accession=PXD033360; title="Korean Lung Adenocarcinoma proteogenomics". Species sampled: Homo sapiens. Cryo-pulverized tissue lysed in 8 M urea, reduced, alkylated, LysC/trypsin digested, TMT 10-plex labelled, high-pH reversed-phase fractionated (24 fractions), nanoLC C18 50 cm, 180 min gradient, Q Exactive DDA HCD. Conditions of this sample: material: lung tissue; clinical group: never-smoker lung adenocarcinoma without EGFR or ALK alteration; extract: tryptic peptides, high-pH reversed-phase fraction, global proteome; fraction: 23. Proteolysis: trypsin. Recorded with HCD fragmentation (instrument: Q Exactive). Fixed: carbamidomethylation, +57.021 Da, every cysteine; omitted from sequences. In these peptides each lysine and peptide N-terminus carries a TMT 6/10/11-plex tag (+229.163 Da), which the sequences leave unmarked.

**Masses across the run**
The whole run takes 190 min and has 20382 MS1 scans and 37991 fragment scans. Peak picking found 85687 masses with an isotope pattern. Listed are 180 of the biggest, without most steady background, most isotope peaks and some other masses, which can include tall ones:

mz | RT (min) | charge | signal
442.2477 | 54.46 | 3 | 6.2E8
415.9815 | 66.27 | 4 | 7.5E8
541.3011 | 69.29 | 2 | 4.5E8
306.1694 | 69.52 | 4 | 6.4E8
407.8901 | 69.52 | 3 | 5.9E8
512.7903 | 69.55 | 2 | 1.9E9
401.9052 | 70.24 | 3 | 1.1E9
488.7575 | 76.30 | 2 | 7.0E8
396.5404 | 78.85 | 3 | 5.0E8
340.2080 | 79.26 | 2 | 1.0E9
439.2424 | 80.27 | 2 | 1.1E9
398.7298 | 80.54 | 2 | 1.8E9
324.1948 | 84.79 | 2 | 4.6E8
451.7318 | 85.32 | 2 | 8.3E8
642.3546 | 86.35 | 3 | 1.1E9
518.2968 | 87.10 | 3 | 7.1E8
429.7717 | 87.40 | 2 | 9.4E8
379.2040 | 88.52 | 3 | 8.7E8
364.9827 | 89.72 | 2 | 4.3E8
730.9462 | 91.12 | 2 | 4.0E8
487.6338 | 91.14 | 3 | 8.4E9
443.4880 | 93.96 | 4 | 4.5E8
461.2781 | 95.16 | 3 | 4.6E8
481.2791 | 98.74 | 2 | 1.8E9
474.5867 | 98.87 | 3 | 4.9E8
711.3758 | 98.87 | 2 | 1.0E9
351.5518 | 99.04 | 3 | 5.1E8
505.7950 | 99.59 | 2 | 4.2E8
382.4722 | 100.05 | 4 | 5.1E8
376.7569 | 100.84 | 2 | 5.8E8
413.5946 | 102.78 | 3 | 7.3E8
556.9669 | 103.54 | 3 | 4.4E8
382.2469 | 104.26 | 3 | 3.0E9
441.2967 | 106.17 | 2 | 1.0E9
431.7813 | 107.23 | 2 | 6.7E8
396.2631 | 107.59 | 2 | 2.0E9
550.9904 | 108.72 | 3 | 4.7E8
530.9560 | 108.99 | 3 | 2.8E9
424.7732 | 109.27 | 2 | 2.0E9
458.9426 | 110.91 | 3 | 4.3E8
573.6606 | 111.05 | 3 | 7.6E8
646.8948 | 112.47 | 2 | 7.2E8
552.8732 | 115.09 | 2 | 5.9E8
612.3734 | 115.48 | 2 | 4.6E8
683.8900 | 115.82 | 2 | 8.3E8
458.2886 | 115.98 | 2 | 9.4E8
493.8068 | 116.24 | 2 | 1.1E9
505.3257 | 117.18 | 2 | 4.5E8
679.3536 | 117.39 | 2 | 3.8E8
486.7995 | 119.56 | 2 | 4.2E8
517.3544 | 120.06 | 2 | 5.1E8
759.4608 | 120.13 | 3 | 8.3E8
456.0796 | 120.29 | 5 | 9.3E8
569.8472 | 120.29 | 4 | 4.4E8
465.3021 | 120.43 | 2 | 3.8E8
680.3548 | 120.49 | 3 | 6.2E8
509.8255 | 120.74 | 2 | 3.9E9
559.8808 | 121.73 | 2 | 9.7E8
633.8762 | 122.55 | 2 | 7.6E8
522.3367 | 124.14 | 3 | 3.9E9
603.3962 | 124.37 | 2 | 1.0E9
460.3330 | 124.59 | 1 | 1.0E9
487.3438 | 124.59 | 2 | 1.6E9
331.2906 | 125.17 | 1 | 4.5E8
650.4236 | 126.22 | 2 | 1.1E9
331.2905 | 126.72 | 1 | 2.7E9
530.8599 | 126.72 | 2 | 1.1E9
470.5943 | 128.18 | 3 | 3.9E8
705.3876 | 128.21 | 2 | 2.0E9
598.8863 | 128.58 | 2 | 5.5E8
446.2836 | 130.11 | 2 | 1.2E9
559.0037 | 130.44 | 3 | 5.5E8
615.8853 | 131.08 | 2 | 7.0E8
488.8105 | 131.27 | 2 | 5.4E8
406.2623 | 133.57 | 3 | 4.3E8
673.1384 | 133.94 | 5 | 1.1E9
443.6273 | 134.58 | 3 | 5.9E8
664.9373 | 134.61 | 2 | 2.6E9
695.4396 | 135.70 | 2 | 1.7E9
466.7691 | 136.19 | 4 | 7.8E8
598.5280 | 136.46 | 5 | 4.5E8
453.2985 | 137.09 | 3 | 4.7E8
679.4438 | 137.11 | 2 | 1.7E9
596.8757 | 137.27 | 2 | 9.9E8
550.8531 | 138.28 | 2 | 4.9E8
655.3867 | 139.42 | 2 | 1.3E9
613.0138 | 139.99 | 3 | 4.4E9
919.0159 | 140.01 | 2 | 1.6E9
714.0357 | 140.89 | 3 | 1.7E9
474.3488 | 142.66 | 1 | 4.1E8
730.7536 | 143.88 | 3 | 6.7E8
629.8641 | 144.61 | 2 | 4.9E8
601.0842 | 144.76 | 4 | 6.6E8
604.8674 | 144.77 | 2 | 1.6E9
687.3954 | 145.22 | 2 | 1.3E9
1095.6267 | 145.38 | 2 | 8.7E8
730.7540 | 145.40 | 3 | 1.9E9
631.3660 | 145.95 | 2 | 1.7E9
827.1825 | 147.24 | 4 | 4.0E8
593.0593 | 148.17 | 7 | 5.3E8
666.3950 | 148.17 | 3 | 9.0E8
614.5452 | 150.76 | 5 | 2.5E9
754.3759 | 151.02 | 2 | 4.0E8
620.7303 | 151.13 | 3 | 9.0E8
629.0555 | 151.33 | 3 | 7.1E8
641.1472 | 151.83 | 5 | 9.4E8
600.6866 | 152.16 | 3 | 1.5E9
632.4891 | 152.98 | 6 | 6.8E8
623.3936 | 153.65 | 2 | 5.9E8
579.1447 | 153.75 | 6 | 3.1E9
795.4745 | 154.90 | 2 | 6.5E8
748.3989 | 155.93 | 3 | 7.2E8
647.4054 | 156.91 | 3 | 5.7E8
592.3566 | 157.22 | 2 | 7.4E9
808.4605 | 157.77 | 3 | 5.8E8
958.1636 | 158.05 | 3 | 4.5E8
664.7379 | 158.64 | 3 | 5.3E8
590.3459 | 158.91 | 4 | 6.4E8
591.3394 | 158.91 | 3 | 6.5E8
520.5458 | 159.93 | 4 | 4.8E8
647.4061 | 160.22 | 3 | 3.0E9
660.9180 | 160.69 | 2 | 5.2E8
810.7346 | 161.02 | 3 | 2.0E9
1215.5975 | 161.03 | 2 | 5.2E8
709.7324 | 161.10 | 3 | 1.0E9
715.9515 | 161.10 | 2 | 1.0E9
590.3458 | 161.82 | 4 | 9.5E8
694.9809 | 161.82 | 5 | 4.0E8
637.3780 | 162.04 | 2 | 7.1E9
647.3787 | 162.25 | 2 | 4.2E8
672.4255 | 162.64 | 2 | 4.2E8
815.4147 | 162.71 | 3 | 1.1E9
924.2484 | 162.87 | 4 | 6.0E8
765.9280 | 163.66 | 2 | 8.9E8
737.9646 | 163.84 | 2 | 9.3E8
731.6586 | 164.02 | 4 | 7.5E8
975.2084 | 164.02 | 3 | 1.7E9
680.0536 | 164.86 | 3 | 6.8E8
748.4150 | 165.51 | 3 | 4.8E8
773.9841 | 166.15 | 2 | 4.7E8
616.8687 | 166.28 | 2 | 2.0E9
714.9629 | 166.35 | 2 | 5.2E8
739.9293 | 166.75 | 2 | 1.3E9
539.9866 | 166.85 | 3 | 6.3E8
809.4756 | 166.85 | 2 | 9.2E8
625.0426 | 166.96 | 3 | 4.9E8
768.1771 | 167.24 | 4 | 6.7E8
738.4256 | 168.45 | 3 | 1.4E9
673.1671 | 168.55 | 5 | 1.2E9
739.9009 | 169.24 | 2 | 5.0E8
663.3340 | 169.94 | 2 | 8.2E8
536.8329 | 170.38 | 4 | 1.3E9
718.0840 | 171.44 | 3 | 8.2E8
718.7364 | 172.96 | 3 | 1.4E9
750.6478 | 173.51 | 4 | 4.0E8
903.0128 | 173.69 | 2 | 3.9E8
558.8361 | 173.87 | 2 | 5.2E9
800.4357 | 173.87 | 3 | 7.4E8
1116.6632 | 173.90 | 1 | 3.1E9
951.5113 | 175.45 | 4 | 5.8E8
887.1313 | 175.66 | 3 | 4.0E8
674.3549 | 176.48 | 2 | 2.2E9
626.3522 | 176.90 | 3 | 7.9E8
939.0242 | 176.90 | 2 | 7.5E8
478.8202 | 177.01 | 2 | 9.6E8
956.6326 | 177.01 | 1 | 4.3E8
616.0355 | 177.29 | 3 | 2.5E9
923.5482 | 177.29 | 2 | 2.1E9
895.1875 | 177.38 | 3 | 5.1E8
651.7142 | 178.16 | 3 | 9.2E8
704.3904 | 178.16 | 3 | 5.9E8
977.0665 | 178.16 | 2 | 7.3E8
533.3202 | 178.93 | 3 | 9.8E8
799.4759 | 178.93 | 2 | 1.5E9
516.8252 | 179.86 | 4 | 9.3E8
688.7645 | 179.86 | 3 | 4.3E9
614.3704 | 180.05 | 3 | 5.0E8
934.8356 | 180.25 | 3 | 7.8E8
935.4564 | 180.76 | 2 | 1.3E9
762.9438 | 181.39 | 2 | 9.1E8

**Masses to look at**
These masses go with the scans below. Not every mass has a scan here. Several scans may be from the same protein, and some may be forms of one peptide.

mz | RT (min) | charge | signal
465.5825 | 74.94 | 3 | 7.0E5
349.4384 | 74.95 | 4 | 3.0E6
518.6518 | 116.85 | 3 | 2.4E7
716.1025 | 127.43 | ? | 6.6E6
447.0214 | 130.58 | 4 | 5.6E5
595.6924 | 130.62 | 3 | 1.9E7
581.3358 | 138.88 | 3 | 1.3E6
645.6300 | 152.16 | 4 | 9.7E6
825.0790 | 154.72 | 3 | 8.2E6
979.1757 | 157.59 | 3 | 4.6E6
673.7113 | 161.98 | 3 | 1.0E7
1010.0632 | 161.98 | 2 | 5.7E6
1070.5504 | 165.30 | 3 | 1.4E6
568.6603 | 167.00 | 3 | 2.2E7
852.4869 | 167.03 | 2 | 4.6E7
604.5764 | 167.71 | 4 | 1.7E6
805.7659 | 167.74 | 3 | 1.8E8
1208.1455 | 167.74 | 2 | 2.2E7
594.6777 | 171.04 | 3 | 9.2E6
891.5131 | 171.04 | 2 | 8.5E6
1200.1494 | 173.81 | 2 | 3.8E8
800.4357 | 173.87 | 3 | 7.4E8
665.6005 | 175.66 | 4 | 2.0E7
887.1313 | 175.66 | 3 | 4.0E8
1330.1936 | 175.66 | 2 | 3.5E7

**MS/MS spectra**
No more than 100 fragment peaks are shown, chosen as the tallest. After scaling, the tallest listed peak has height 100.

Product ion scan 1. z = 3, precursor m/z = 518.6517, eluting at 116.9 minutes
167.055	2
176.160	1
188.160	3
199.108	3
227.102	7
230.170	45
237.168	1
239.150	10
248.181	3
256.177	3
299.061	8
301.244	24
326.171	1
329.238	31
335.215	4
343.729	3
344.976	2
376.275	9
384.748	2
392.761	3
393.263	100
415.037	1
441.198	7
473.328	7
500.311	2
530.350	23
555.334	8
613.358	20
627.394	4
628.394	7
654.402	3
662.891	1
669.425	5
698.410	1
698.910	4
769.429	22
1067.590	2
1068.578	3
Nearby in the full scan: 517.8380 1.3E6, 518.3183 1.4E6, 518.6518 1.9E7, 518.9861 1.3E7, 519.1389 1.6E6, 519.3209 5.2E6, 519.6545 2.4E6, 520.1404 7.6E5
Fragment ions:
- 376.275: y1 +K
- 473.328: y2 +P
- 237.168: y2++
- 530.350: y3 +G
- 343.729: y4++ +R
- 393.263: y5++ +V
- 500.311: y7++ +VD
- 613.358: y9++ +PE
- 329.238: b1 +V
- 555.334: b3 +PE
- 654.402: b4 +V
- 769.429: b5 +D
- 669.425: y4-NH3
- 335.215: y4-NH3++
- 384.748: y5-NH3++
- 301.244: a1
- 199.108: internal-PE-CO
- 227.102: internal-PE
- 256.177: internal-VR
- 326.171: internal-PEV
- 441.198: internal-PEVD
- 230.170: intact tag
Proposed peptide: VPEVDVRGPK
Certainty: 99%
Runners-up: n/a

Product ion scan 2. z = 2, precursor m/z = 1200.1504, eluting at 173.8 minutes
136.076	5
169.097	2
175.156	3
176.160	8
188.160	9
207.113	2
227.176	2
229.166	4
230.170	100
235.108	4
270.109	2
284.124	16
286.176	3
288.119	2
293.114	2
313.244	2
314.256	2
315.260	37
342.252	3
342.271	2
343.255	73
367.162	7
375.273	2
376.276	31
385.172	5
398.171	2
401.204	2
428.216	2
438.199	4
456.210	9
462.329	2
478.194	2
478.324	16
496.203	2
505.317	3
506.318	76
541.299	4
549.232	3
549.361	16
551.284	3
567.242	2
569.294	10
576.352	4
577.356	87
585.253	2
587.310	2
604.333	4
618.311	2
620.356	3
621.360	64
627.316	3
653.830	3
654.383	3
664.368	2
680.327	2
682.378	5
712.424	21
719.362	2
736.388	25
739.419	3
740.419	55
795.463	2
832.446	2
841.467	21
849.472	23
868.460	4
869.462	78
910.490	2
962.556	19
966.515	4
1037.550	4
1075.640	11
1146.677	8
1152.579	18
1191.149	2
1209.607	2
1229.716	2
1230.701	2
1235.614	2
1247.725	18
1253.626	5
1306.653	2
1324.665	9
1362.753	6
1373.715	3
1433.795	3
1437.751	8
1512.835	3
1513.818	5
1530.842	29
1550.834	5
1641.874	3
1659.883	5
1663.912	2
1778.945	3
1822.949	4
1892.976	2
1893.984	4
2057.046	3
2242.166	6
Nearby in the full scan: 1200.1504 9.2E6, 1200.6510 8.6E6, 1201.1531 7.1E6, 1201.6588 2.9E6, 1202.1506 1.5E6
Fragment ions:
- 376.276: y1 +K
- 621.360: y3 +NM
- 736.388: y4 +D
- 849.472: y5 +L
- 962.556: y6 +L
- 1075.640: y7 +L
- 1146.677: y8 +A
- 1247.725: y9 +T
- 1362.753: y10 +D
- 1433.795: y11 +A
- 1530.842: y12 +P
- 1659.883: y13 +E
- 1822.949: y14 +Y
- 1893.984: y15 +A
- 2057.046: y16 +Y
- 343.255: b1 +L
- 506.318: b2 +Y
- 577.356: b3 +A
- 740.419: b4 +Y
- 869.462: b5 +E
- 966.515: b6 +P
- 1037.550: b7 +A
- 1152.579: b8 +D
- 1253.626: b9 +T
- 1324.665: b10 +A
- 1437.751: b11 +L
- 1550.834: b12 +L
- 1663.912: b13 +L
- 1778.945: b14 +D
- 1892.976: b15 +N
- 604.333: y3-NH3
- 719.362: y4-NH3
- 832.446: y5-NH3
- 1229.716: y9-H2O
- 1230.701: y9-NH3
- 1512.835: y12-H2O
- 1513.818: y12-NH3
- 1641.874: y13-H2O
- 1235.614: b9-H2O
- 1306.653: b10-H2O
- 315.260: a1
- 478.324: a2
- 549.361: a3
- 712.424: a4
- 841.467: a5
- 1191.149: precursor-H2O++
- 169.097: internal-PA
- 207.113: internal-YA-CO
- 227.176: internal-LL
- 235.108: internal-YA
- 270.109: internal-ADT-H2O
- 284.124: internal-PAD
- 286.176: internal-TAL
- 288.119: internal-ADT
- 293.114: internal-YE
- 385.172: internal-PADT
- 398.171: internal-YAY
- 401.204: internal-DTAL
- 456.210: internal-PADTA
- 569.294: internal-PADTAL
- 136.076: immonium Y
- 230.170: intact tag
Proposed peptide: LYAYEPADTALLLDNMK
Certainty: 99%
Runners-up: n/a

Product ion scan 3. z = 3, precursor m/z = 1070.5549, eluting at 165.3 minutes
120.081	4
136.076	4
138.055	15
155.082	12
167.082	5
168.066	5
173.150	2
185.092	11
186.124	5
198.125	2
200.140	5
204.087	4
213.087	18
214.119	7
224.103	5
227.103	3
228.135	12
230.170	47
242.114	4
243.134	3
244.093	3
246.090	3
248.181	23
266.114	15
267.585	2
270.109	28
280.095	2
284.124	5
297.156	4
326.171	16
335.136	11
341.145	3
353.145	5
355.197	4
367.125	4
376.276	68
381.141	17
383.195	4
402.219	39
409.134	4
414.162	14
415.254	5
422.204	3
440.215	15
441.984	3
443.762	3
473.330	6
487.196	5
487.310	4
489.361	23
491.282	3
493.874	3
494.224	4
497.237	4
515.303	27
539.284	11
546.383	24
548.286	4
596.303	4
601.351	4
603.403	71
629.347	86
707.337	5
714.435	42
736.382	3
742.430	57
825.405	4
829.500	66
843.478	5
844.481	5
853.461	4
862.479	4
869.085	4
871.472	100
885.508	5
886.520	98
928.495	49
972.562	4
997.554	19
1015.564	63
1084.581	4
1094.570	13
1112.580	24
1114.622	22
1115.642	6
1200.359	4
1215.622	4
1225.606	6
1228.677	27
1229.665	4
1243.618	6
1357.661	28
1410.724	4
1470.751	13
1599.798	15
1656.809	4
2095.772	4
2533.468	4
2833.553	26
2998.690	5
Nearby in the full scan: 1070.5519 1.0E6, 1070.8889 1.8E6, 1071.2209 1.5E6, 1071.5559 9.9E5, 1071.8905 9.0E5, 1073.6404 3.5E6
Fragment ions:
- 376.276: y1 +K
- 489.361: y2 +L
- 546.383: y3 +G
- 603.403: y4 +G
- 829.500: y6 +PE
- 415.254: y6++
- 886.520: y7 +G
- 443.762: y7++
- 1015.564: y8 +E
- 1114.622: y9 +V
- 1228.677: y10 +N
- 402.219: b2 +GD
- 515.303: b3 +I
- 629.347: b4 +N
- 742.430: b5 +I
- 871.472: b6 +E
- 928.495: b7 +G
- 1112.580: b9 +PS
- 1243.618: b10 +M
- 1357.661: b11 +N
- 1470.751: b12 +I
- 1599.798: b13 +E
- 1656.809: b14 +G
- 714.435: y5-H2O
- 997.554: y8-H2O
- 853.461: b6-H2O
- 1094.570: b9-H2O
- 1225.606: b10-H2O
- 487.310: a3
- 601.351: a4
- 843.478: a6
- 1084.581: a9
- 1215.622: a10
- 155.082: internal-GP
- 167.082: internal-PS-H2O
- 185.092: internal-PS
- 186.124: internal-NV-CO
- 200.140: internal-IN-CO
- 213.087: internal-PD
- 214.119: internal-NV
- 224.103: internal-GPS-H2O
- 227.103: internal-PE
- 228.135: internal-IN
- 242.114: internal-GPS
- 243.134: internal-IE
- 244.093: internal-EGG
- 246.090: internal-MN
- 266.114: internal-EGP-H2O
- 270.109: internal-GPD
- 284.124: internal-EGP
- 326.171: internal-PDL
- 341.145: internal-GPEG
- 383.195: internal-GPDL
- 440.215: internal-PDLN
- 539.284: internal-PDLNV
- 230.170: intact tag
- 844.481: a6 isotope
Proposed peptide: GDINIEGPSMNIEGPDLNVEGPEGGLK
Certainty: 99%
Runners-up: n/a

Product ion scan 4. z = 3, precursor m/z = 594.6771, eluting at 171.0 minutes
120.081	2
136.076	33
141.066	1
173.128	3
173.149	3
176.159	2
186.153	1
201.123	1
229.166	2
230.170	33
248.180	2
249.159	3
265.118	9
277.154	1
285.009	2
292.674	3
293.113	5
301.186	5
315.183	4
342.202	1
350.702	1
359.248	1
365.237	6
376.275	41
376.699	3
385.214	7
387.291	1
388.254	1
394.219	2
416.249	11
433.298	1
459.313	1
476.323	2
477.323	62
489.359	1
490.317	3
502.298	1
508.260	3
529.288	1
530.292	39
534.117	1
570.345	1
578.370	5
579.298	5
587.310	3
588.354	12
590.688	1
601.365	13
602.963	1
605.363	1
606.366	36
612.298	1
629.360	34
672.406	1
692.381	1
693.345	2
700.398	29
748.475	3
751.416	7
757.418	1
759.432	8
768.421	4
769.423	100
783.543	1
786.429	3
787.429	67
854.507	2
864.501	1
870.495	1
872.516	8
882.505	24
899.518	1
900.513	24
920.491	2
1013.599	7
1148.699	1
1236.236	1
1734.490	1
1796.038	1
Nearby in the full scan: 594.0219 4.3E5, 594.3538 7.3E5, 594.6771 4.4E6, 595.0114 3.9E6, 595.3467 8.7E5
Fragment ions:
- 376.275: y1 +K
- 477.323: y2 +T
- 606.366: y3 +E
- 769.423: y4 +Y
- 385.214: y4++
- 882.505: y5 +I
- 416.249: b1 +W
- 530.292: b2 +N
- 629.360: b3 +V
- 700.398: b4 +A
- 787.429: b5 +S
- 900.513: b6 +L
- 1013.599: b7 +I
- 359.248: y1-NH3
- 459.313: y2-H2O
- 588.354: y3-H2O
- 751.416: y4-H2O
- 864.501: y5-H2O
- 388.254: a1
- 502.298: a2
- 601.365: a3
- 672.406: a4
- 759.432: a5
- 872.516: a6
- 173.128: internal-SL-CO
- 201.123: internal-SL
- 249.159: internal-IY-CO
- 265.118: internal-YE-CO
- 277.154: internal-IY
- 293.113: internal-YE
- 136.076: immonium Y
- 230.170: intact tag
Proposed peptide: WNVASLIYETK
Certainty: 99%
Runners-up: n/a

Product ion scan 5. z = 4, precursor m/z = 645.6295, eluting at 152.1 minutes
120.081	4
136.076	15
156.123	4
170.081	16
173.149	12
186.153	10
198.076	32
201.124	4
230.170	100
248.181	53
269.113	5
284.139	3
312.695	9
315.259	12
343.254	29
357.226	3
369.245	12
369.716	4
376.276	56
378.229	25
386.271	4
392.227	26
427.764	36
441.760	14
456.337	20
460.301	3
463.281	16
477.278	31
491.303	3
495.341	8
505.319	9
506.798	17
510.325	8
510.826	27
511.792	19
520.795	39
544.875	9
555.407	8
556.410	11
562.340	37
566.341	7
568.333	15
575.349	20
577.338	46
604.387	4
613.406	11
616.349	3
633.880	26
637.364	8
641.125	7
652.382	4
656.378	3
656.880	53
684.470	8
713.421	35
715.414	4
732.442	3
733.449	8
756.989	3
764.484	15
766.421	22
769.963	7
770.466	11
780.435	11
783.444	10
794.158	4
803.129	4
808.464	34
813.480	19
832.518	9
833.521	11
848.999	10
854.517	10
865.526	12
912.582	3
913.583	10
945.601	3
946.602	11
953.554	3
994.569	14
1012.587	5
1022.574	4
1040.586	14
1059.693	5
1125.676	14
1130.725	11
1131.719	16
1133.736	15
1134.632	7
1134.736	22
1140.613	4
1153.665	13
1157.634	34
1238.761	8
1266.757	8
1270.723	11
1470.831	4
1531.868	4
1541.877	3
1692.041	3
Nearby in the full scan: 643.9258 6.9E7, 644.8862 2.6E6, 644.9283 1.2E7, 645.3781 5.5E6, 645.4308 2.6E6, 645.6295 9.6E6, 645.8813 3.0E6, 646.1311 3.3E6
Fragment ions:
- 376.276: y1 +K
- 505.319: y2 +E
- 562.340: y3 +G
- 460.301: y4++ +K
- 510.826: y5++ +T
- 575.349: y6++ +E
- 656.880: y7++ +Y
- 713.421: y8++ +I
- 769.963: y9++ +L
- 813.480: y10++ +S
- 848.999: y11++ +A
- 386.271: b1 +R
- 783.444: b4 +PWN
- 392.227: b4++
- 441.760: b5++ +V
- 953.554: b6 +A
- 477.278: b6++
- 1040.586: b7 +S
- 520.795: b7++
- 1153.665: b8 +L
- 577.338: b8++
- 1266.757: b9 +I
- 633.880: b9++
- 715.414: b10++ +Y
- 652.382: b3-NH3
- 766.421: b4-NH3
- 1022.574: b7-H2O
- 511.792: b7-H2O++
- 568.333: b8-H2O++
- 1012.587: a7
- 1125.676: a8
- 1238.761: a9
- 641.125: precursor-NH3++++
- 201.124: internal-SL
- 284.139: internal-PW
- 136.076: immonium Y
- 230.170: intact tag
- 770.466: y9++ isotope
Proposed peptide: RPWNVASLIYETKGEK picked at isotope +1
Certainty: 99%
Runners-up: n/a

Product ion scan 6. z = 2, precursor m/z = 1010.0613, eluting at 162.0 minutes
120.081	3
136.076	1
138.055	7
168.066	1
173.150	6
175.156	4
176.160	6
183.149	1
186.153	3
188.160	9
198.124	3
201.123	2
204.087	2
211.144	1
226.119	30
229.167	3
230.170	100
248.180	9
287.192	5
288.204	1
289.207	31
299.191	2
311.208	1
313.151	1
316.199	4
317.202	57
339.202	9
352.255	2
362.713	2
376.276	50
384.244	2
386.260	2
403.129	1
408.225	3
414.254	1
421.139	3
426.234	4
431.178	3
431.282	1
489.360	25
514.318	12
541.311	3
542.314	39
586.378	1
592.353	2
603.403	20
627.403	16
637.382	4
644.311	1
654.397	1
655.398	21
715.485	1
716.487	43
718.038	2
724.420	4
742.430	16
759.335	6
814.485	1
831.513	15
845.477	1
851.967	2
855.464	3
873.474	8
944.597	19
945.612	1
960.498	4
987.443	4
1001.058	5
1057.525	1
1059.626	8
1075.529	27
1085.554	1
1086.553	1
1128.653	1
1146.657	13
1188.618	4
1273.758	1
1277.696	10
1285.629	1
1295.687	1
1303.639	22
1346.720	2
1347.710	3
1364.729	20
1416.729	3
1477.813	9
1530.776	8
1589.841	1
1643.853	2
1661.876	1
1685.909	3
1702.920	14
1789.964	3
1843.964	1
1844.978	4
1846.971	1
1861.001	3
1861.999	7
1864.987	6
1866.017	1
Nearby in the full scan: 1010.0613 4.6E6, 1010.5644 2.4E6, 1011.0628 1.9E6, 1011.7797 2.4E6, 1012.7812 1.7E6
Fragment ions:
- 376.276: y1 +K
- 489.360: y2 +L
- 603.403: y3 +N
- 716.487: y4 +L
- 831.513: y5 +D
- 944.597: y6 +I
- 1059.626: y7 +D
- 1146.657: y8 +S
- 1277.696: y9 +M
- 1364.729: y10 +S
- 1477.813: y11 +I
- 1702.920: y13 +PQ
- 851.967: y13++
- 317.202: b1 +S
- 414.254: b2 +P
- 542.314: b3 +Q
- 655.398: b4 +I
- 742.430: b5 +S
- 873.474: b6 +M
- 960.498: b7 +S
- 1075.529: b8 +D
- 1188.618: b9 +I
- 1303.639: b10 +D
- 1416.729: b11 +L
- 1530.776: b12 +N
- 1643.853: b13 +L
- 586.378: y3-NH3
- 814.485: y5-NH3
- 1128.653: y8-H2O
- 1346.720: y10-H2O
- 1347.710: y10-NH3
- 1685.909: y13-NH3
- 637.382: b4-H2O
- 724.420: b5-H2O
- 855.464: b6-H2O
- 1057.525: b8-H2O
- 1285.629: b10-H2O
- 289.207: a1
- 386.260: a2
- 514.318: a3
- 627.403: a4
- 845.477: a6
- 1001.058: precursor-H2O++
- 198.124: internal-PQ-CO
- 201.123: internal-IS
- 226.119: internal-PQ
- 339.202: internal-PQI
- 421.139: internal-SMSD
- 426.234: internal-PQIS
- 431.178: internal-SDID
- 644.311: internal-PQISMS
- 230.170: intact tag
Proposed peptide: SPQISMSDIDLNLK
Certainty: 99%
Runners-up: n/a

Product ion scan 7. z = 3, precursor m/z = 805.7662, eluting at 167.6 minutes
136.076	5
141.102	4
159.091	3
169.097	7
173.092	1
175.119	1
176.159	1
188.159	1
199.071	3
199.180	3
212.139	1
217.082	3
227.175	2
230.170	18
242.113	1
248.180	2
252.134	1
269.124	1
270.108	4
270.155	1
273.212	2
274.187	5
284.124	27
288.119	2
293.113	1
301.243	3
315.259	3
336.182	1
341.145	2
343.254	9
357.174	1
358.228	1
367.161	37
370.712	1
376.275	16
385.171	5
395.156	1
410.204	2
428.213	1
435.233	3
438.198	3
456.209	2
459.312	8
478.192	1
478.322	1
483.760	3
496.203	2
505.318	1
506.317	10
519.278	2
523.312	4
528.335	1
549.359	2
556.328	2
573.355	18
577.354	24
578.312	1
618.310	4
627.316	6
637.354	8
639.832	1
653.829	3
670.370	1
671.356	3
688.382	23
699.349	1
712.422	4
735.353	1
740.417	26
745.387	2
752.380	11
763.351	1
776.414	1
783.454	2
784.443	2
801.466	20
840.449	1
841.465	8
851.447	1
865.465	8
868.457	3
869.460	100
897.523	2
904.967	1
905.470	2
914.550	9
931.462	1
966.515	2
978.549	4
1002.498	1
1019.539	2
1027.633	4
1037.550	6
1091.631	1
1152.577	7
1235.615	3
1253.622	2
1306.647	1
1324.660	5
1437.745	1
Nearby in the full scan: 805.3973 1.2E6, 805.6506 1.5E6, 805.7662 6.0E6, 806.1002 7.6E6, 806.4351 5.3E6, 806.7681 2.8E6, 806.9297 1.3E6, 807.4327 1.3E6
Compared with scan 2, this peptide measures about 15.99 Da heavier. Recurring here: scan 2's b5, b6, b7, b8, b9, b10, b11 and y1. Moved by the same mass: that scan's y3 to 637.354, y4 to 752.380, y5 to 865.465, y6 to 978.549, y7 to 1091.631.
Fragment ions:
- 376.275: y1 +K
- 523.312: y2 +M(ox)
- 637.354: y3 +N
- 752.380: y4 +D
- 865.465: y5 +L
- 978.549: y6 +L
- 1091.631: y7 +L
- 343.254: b1 +L
- 506.317: b2 +Y
- 577.354: b3 +A
- 740.417: b4 +Y
- 869.460: b5 +E
- 966.515: b6 +P
- 1037.550: b7 +A
- 1152.577: b8 +D
- 1253.622: b9 +T
- 1324.660: b10 +A
- 1437.745: b11 +L
- 459.312: y2-CH4SO
- 573.355: y3-CH4SO
- 688.382: y4-CH4SO
- 735.353: y4-NH3
- 801.466: y5-CH4SO
- 914.550: y6-CH4SO
- 1027.633: y7-CH4SO
- 851.447: b5-H2O
- 1019.539: b7-H2O
- 1235.615: b9-H2O
- 1306.647: b10-H2O
- 315.259: a1
- 478.322: a2
- 549.359: a3
- 712.422: a4
- 841.465: a5
- 141.102: internal-PA-CO
- 169.097: internal-PA
- 173.092: internal-TA
- 199.071: internal-DT-H2O
- 199.180: internal-LL-CO
- 217.082: internal-DT
- 227.175: internal-LL
- 270.108: internal-ADT-H2O
- 284.124: internal-PAD
- 288.119: internal-ADT
- 293.113: internal-YE
- 385.171: internal-PADT
- 456.209: internal-PADTA
- 136.076: immonium Y
- 230.170: intact tag
Proposed peptide: LYAYEPADTALLLDNM(ox)K
Certainty: 99%
Runners-up: n/a

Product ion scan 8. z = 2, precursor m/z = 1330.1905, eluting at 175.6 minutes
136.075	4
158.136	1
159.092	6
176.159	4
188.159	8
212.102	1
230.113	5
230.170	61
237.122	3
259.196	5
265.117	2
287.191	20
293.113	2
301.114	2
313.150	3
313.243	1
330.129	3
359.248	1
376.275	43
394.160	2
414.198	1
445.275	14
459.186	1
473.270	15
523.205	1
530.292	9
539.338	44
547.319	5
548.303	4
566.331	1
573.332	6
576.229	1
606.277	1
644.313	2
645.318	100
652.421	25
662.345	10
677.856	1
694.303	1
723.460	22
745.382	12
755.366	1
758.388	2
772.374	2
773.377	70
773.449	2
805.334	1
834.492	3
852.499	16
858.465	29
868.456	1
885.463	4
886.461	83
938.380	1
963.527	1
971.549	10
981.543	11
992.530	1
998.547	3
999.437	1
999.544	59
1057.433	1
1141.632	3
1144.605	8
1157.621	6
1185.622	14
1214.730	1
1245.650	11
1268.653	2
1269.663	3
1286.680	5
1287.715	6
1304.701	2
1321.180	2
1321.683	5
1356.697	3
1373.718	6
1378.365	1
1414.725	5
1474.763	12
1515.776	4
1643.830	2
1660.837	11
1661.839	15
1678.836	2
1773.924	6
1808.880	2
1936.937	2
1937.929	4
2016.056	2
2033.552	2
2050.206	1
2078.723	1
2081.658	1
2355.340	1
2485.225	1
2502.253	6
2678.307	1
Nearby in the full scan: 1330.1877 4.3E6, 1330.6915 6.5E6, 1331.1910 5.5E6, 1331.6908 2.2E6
Fragment ions:
- 376.275: y1 +K
- 539.338: y2 +Y
- 652.421: y3 +L
- 723.460: y4 +A
- 852.499: y5 +E
- 981.543: y6 +E
- 1144.605: y7 +Y
- 1245.650: y8 +T
- 1373.718: y9 +Q
- 1474.763: y10 +T
- 1660.837: y11 +W
- 1773.924: y12 +I
- 287.191: b1 +G
- 473.270: b2 +W
- 530.292: b3 +G
- 645.318: b4 +D
- 773.377: b5 +Q
- 886.461: b6 +L
- 999.544: b7 +I
- 1185.622: b8 +W
- 1286.680: b9 +T
- 1414.725: b10 +Q
- 1515.776: b11 +T
- 1678.836: b12 +Y
- 1936.937: b14 +EE
- 359.248: y1-NH3
- 834.492: y5-H2O
- 963.527: y6-H2O
- 1356.697: y9-NH3
- 755.366: b5-H2O
- 868.456: b6-H2O
- 1268.653: b9-H2O
- 259.196: a1
- 445.275: a2
- 745.382: a5
- 858.465: a6
- 971.549: a7
- 1157.621: a8
- 1321.180: precursor-H2O++
- 1321.683: precursor-NH3++
- 212.102: internal-TQ-H2O
- 230.113: internal-TQ
- 237.122: internal-TY-CO
- 265.117: internal-TY
- 293.113: internal-YE
- 301.114: internal-GDQ
- 330.129: internal-EEA
- 394.160: internal-TYE
- 414.198: internal-GDQL
- 523.205: internal-TYEE
- 136.075: immonium Y
- 159.092: immonium W
- 230.170: intact tag
- 1661.839: y11 isotope
- 1937.929: b14 isotope
Proposed peptide: GWGDQLIWTQTYEEALYK
Certainty: 99%
Runners-up: n/a

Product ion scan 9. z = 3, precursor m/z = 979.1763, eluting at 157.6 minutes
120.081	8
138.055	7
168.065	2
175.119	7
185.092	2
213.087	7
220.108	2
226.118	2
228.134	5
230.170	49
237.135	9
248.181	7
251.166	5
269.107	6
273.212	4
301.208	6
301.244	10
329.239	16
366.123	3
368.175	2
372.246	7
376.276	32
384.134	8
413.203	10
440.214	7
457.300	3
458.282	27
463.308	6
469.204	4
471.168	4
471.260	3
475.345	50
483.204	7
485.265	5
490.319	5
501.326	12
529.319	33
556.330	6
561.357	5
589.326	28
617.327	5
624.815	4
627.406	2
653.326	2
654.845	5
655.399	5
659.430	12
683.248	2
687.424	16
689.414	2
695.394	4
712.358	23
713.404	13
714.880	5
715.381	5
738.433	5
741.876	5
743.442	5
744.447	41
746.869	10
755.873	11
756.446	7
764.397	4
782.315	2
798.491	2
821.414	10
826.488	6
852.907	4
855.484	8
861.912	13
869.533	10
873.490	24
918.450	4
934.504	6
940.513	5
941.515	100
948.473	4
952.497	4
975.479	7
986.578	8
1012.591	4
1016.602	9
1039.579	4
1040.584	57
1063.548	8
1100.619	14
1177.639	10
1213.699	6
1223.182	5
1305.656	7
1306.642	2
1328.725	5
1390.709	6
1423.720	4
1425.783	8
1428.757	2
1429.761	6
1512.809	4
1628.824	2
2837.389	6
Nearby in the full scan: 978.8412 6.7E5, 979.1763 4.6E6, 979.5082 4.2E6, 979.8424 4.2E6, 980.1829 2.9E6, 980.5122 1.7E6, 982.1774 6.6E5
Fragment ions:
- 376.276: y1 +K
- 475.345: y2 +V
- 687.424: y4 +PD
- 744.447: y5 +G
- 873.490: y6 +E
- 986.578: y7 +I
- 1100.619: y8 +N
- 1213.699: y9 +I
- 1328.725: y10 +D
- 1425.783: y11 +P
- 1512.809: y12 +S
- 948.473: y15++ +HMD
- 329.239: b1 +V
- 458.282: b2 +E
- 529.319: b3 +A
- 713.404: b5 +PS
- 826.488: b6 +L
- 941.515: b7 +D
- 1040.584: b8 +V
- 1177.639: b9 +H
- 589.326: b9++
- 654.845: b10++ +M
- 1423.720: b11 +D
- 712.358: b11++
- 755.873: b12++ +S
- 861.912: b14++ +PD
- 918.450: b15++ +I
- 975.479: b16++ +N
- 855.484: y6-H2O
- 695.394: b5-H2O
- 746.869: b12-H2O++
- 852.907: b14-H2O++
- 301.244: a1
- 501.326: a3
- 798.491: a6
- 1012.591: a8
- 185.092: internal-PS
- 213.087: internal-PD
- 228.134: internal-IN
- 237.135: internal-VH
- 269.107: internal-HM
- 368.175: internal-VHM
- 384.134: internal-HMD
- 413.203: internal-PSLD
- 440.214: internal-PDIN
- 471.168: internal-HMDS
- 483.204: internal-DVHM
- 230.170: intact tag
Proposed peptide: VEAPSLDVHMDSPDINIEGPDVK
Certainty: 99%
Runners-up: n/a

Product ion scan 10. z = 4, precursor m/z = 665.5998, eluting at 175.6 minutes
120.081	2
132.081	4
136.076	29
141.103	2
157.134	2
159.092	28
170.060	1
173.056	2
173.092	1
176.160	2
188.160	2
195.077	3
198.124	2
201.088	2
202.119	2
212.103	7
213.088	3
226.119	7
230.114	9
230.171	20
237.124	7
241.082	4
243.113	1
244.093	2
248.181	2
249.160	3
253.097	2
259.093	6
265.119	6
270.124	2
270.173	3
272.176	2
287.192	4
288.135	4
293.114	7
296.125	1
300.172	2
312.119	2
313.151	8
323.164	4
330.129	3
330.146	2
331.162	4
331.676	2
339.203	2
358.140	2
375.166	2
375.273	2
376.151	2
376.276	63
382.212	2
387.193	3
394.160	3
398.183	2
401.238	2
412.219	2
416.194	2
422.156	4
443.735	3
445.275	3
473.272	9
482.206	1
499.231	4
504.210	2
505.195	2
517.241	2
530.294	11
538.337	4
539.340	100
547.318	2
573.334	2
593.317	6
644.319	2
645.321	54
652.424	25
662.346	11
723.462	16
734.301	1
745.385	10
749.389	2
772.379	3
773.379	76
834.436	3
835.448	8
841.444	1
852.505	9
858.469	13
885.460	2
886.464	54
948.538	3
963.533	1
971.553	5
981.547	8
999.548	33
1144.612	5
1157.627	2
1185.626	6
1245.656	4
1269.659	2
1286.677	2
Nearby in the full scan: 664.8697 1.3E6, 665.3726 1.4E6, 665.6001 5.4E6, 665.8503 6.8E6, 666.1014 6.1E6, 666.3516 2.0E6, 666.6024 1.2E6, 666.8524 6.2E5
The same neutral mass as scan 8, in a different charge state and at about the same time. The peaks in common include that scan's y1, y2, y3, y4, y5, y6, y7 and y8.
Fragment ions:
- 376.276: y1 +K
- 539.340: y2 +Y
- 270.173: y2++
- 652.424: y3 +L
- 723.462: y4 +A
- 852.505: y5 +E
- 981.547: y6 +E
- 1144.612: y7 +Y
- 1245.656: y8 +T
- 287.192: b1 +G
- 473.272: b2 +W
- 530.294: b3 +G
- 645.321: b4 +D
- 773.379: b5 +Q
- 886.464: b6 +L
- 999.548: b7 +I
- 1185.626: b8 +W
- 1286.677: b9 +T
- 963.533: y6-H2O
- 1269.659: b9-NH3
- 445.275: a2
- 745.385: a5
- 858.469: a6
- 971.553: a7
- 1157.627: a8
- 173.056: internal-GD
- 173.092: internal-EA-CO
- 201.088: internal-EA
- 202.119: internal-TQ-CO
- 212.103: internal-TQ-H2O
- 230.114: internal-TQ
- 237.124: internal-TY-CO
- 241.082: internal-EE-H2O
- 244.093: internal-DQ
- 259.093: internal-EE
- 265.119: internal-TY
- 270.124: internal-WT-H2O
- 272.176: internal-IW-CO
- 288.135: internal-WT
- 293.114: internal-YE
- 300.172: internal-IW
- 312.119: internal-EEA-H2O
- 313.151: internal-TQT-H2O
- 330.129: internal-EEA
- 331.162: internal-TQT
- 376.151: internal-TYE-H2O
- 394.160: internal-TYE
- 398.183: internal-WTQ-H2O
- 416.194: internal-WTQ
- 422.156: internal-YEE
- 517.241: internal-WTQT
- 136.076: immonium Y
- 159.092: immonium W
- 230.171: intact tag
Proposed peptide: GWGDQLIWTQTYEEALYK
Certainty: 99%
Runners-up: n/a

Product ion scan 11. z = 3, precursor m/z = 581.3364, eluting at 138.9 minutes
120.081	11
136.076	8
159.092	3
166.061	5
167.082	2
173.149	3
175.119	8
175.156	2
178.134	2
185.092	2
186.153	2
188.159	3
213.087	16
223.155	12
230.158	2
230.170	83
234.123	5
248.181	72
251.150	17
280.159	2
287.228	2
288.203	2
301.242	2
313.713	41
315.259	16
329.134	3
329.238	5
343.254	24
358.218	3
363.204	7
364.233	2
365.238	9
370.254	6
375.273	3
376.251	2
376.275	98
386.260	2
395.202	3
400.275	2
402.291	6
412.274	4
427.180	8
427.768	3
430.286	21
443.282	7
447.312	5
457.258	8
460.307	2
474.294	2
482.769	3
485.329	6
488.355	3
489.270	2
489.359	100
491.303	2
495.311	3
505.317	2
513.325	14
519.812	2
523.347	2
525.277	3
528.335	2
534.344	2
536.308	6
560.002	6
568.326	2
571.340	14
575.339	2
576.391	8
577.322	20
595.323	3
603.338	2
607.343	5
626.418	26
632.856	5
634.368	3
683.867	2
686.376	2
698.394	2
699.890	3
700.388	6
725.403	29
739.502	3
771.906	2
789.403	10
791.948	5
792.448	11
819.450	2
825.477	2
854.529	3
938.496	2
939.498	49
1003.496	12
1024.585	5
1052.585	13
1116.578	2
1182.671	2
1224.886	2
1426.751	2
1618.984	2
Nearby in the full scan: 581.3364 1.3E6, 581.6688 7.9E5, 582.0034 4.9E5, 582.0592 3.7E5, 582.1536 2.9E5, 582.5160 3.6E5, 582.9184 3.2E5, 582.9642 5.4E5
Fragment ions:
- 376.275: y1 +K
- 489.359: y2 +L
- 626.418: y3 +H
- 313.713: y3++
- 739.502: y4 +L
- 370.254: y4++
- 854.529: y5 +D
- 427.768: y5++
- 343.254: b1 +I
- 430.286: b2 +S
- 577.322: b3 +M(ox)
- 789.403: b5 +PD
- 1003.496: b7 +VD
- 1116.578: b8 +L
- 683.867: b10++ +HL
- 412.274: b2-H2O
- 513.325: b3-CH4SO
- 725.403: b5-CH4SO
- 939.498: b7-CH4SO
- 1052.585: b8-CH4SO
- 315.259: a1
- 402.291: a2
- 560.002: precursor-CH4SO+++
- 185.092: internal-PD-CO
- 213.087: internal-PD
- 223.155: internal-LH-CO
- 251.150: internal-LH
- 364.233: internal-LHL
- 427.180: internal-PDVD
- 230.170: intact tag
Proposed peptide: ISM(ox)PDVDLHLK
Certainty: 99%
Runners-up: n/a

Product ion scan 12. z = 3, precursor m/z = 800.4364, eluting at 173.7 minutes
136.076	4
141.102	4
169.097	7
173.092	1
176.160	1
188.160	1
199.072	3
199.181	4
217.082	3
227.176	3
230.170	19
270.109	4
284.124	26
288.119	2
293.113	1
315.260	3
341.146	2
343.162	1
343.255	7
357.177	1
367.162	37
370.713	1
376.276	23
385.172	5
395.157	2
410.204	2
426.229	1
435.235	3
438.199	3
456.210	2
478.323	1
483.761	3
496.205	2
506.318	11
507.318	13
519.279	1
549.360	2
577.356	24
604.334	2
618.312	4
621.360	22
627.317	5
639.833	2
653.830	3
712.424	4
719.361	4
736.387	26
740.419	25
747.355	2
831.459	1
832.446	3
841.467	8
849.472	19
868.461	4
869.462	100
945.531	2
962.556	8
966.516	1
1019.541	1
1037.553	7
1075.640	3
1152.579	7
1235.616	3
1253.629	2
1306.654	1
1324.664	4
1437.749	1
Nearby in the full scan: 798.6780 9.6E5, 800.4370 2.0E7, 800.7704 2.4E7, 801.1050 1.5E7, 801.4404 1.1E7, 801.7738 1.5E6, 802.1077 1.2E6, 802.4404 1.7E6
The same neutral mass as scan 2, in a different charge state and at about the same time. Recurring here: scan 2's b10, b11, y1, y3, y4, y5, y6 and y7.
Fragment ions:
- 376.276: y1 +K
- 507.318: y2 +M
- 621.360: y3 +N
- 736.387: y4 +D
- 849.472: y5 +L
- 962.556: y6 +L
- 1075.640: y7 +L
- 343.255: b1 +L
- 506.318: b2 +Y
- 577.356: b3 +A
- 740.419: b4 +Y
- 869.462: b5 +E
- 966.516: b6 +P
- 1037.553: b7 +A
- 1152.579: b8 +D
- 1253.629: b9 +T
- 1324.664: b10 +A
- 1437.749: b11 +L
- 604.334: y3-NH3
- 719.361: y4-NH3
- 831.459: y5-H2O
- 832.446: y5-NH3
- 945.531: y6-NH3
- 1019.541: b7-H2O
- 1235.616: b9-H2O
- 1306.654: b10-H2O
- 315.260: a1
- 478.323: a2
- 549.360: a3
- 712.424: a4
- 841.467: a5
- 141.102: internal-PA-CO
- 169.097: internal-PA
- 173.092: internal-TA
- 199.072: internal-DT-H2O
- 199.181: internal-LL-CO
- 217.082: internal-DT
- 227.176: internal-LL
- 270.109: internal-ADT-H2O
- 284.124: internal-PAD
- 288.119: internal-ADT
- 293.113: internal-YE
- 343.162: internal-LDN
- 385.172: internal-PADT
- 456.210: internal-PADTA
- 136.076: immonium Y
- 230.170: intact tag
Proposed peptide: LYAYEPADTALLLDNMK
Certainty: 99%
Runners-up: n/a

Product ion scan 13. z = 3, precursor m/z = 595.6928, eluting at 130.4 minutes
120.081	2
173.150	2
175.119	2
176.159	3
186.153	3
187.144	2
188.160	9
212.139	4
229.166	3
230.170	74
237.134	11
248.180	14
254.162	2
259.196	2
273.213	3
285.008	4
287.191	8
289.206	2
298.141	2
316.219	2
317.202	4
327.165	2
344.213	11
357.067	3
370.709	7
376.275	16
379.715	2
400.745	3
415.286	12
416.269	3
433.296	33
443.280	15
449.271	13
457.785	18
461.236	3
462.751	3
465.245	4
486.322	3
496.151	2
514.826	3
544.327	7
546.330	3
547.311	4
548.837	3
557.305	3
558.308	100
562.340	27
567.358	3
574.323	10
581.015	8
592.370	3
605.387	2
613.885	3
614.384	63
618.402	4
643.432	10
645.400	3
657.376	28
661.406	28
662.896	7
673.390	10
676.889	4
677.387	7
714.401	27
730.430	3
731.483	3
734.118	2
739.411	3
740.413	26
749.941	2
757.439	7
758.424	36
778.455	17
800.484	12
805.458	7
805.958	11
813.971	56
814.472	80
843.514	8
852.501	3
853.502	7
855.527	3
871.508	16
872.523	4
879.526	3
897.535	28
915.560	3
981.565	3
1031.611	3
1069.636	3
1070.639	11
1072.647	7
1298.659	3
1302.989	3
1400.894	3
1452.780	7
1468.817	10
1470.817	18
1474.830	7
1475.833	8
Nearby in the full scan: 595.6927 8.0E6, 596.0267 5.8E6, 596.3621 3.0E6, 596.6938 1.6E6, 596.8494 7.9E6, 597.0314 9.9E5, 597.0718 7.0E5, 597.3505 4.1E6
Fragment ions:
- 376.275: y1 +K
- 433.296: y2 +G
- 562.340: y3 +E
- 661.406: y4 +V
- 457.785: y6++ +PR
- 614.384: y9++ +VTL
- 749.941: y12++ +GVD
- 287.191: b1 +G
- 344.213: b2 +G
- 443.280: b3 +V
- 558.308: b4 +D
- 657.376: b5 +V
- 758.424: b6 +T
- 871.508: b7 +L
- 676.889: b11++
- 416.269: y2-NH3
- 544.327: y3-H2O
- 800.484: y5-NH3
- 400.745: y5-NH3++
- 897.535: y6-NH3
- 449.271: y6-NH3++
- 662.896: y10-H2O++
- 740.413: b6-H2O
- 853.502: b7-H2O
- 259.196: a1
- 316.219: a2
- 415.286: a3
- 730.430: a6
- 843.514: a7
- 254.162: internal-PR
- 230.170: intact tag
Proposed peptide: GGVDVTLPRVEGK
Certainty: 99%
Runners-up: n/a

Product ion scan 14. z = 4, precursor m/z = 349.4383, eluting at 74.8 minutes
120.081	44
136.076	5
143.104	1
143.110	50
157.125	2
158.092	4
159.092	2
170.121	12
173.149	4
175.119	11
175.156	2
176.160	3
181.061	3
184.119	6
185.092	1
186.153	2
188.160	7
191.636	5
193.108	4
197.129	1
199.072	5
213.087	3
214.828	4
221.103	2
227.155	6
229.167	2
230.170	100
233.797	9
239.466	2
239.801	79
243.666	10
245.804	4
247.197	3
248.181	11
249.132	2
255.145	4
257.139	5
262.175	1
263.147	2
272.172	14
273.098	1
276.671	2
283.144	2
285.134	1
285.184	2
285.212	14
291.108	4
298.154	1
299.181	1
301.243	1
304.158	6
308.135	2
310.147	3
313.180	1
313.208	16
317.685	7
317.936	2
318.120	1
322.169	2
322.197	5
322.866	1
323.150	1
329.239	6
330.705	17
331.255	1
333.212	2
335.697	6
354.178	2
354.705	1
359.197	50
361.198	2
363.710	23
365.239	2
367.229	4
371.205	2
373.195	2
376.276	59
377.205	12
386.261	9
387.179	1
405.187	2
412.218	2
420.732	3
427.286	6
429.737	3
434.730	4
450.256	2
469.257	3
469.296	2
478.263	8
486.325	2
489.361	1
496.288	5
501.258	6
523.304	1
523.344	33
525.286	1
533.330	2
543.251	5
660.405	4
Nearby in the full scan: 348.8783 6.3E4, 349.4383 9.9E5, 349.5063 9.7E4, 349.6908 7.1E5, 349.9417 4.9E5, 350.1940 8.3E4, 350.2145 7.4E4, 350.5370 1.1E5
Fragment ions:
- 376.276: y1 +K
- 523.344: y2 +F
- 262.175: y2++
- 660.405: y3 +H
- 330.705: y3++
- 377.205: b1 +M(ox)
- 120.081: immonium F
- 230.170: intact tag
Proposed peptide: M(ox)PEMHFK picked at isotope +1
Certainty: 85%
Runners-up: n/a

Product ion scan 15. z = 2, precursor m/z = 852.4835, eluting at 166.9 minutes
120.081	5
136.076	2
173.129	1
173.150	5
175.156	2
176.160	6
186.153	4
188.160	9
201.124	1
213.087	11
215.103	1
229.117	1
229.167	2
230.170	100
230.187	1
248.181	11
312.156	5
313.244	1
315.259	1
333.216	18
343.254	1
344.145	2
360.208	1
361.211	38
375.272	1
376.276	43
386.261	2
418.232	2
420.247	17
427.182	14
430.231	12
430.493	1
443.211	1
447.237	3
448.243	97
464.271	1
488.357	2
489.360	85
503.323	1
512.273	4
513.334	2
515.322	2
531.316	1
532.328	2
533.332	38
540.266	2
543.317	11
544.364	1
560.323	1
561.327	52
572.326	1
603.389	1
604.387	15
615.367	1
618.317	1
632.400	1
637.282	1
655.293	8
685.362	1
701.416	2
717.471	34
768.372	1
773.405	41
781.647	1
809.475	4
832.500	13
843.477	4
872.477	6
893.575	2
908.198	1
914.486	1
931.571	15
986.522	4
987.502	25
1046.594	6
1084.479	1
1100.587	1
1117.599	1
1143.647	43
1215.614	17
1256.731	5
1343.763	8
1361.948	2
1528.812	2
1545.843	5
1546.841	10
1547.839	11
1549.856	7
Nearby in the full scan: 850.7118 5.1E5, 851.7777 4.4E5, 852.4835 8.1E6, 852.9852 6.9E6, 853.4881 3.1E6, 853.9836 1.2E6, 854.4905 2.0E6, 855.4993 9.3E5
Fragment ions:
- 376.276: y1 +K
- 489.360: y2 +L
- 604.387: y3 +D
- 717.471: y4 +L
- 832.500: y5 +D
- 931.571: y6 +V
- 1046.594: y7 +D
- 1143.647: y8 +P
- 572.326: y8++
- 1256.731: y9 +L
- 1343.763: y10 +S
- 361.211: b1 +M
- 448.243: b2 +S
- 561.327: b3 +L
- 773.405: b5 +PD
- 872.477: b6 +V
- 987.502: b7 +D
- 1100.587: b8 +L
- 1215.614: b9 +D
- 430.231: b2-H2O
- 543.317: b3-H2O
- 333.216: a1
- 420.247: a2
- 533.332: a3
- 843.477: precursor-H2O++
- 173.129: internal-SL-CO
- 201.124: internal-SL
- 213.087: internal-PD
- 215.103: internal-DV
- 229.117: internal-DL
- 312.156: internal-PDV
- 344.145: internal-DLD
- 427.182: internal-PDVD
- 443.211: internal-DVDL
- 540.266: internal-PDVDL
- 655.293: internal-PDVDLD
- 230.170: intact tag
Proposed peptide: MSLPDVDLDLK
Certainty: 99%
Runners-up: n/a

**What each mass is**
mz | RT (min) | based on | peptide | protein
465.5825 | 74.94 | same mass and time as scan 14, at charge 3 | M(ox)PEMHFK picked at isotope +1 | AHNAK
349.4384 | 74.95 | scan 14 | M(ox)PEMHFK picked at isotope +1 | AHNAK
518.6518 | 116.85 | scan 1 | VPEVDVRGPK | AHNAK
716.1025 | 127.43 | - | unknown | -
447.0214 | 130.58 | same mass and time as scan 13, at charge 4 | GGVDVTLPRVEGK | AHNAK
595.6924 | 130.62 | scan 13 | GGVDVTLPRVEGK | AHNAK
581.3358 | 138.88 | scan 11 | ISM(ox)PDVDLHLK | AHNAK
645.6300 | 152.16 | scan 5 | RPWNVASLIYETKGEK picked at isotope +1 | C9
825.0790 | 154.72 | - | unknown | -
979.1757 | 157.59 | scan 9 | VEAPSLDVHMDSPDINIEGPDVK | AHNAK
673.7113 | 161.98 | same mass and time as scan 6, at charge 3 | SPQISMSDIDLNLK | AHNAK
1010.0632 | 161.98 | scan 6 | SPQISMSDIDLNLK | AHNAK
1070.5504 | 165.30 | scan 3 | GDINIEGPSMNIEGPDLNVEGPEGGLK | AHNAK
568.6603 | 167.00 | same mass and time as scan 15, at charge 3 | MSLPDVDLDLK | AHNAK
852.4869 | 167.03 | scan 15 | MSLPDVDLDLK | AHNAK
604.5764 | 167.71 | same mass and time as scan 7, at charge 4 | LYAYEPADTALLLDNM(ox)K | AGR2
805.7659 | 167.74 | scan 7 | LYAYEPADTALLLDNM(ox)K | AGR2
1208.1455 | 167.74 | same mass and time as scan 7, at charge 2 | LYAYEPADTALLLDNM(ox)K | AGR2
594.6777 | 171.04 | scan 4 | WNVASLIYETK | C9
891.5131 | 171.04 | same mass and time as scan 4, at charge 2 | WNVASLIYETK | C9
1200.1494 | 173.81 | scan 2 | LYAYEPADTALLLDNMK | AGR2
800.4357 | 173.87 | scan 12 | LYAYEPADTALLLDNMK | AGR2
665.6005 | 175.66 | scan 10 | GWGDQLIWTQTYEEALYK | AGR2
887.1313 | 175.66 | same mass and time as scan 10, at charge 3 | GWGDQLIWTQTYEEALYK | AGR2
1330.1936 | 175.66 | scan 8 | GWGDQLIWTQTYEEALYK | AGR2

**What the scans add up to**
- Scans 1, 3, 6, 9, 11, 13, 14 and 15: 8 peptides of Neuroblast differentiation-associated protein AHNAK (AHNAK, Q09666). These scans cover residues 585-597, 600-609, 818-828, 1067-1077, 1185-1191, 3501-3527, 4516-4529 and 4949-4971 of its 5890 residues.
- Scans 2, 7, 8, 10 and 12: 2 peptides of Anterior gradient protein 2 homolog (AGR2, O95994). These scans cover residues 47-64 and 149-165 of its 175 residues.
- Scans 4 and 5: 2 peptides of Complement component C9 (C9, P02748). These scans cover residues 195-210 of its 559 residues.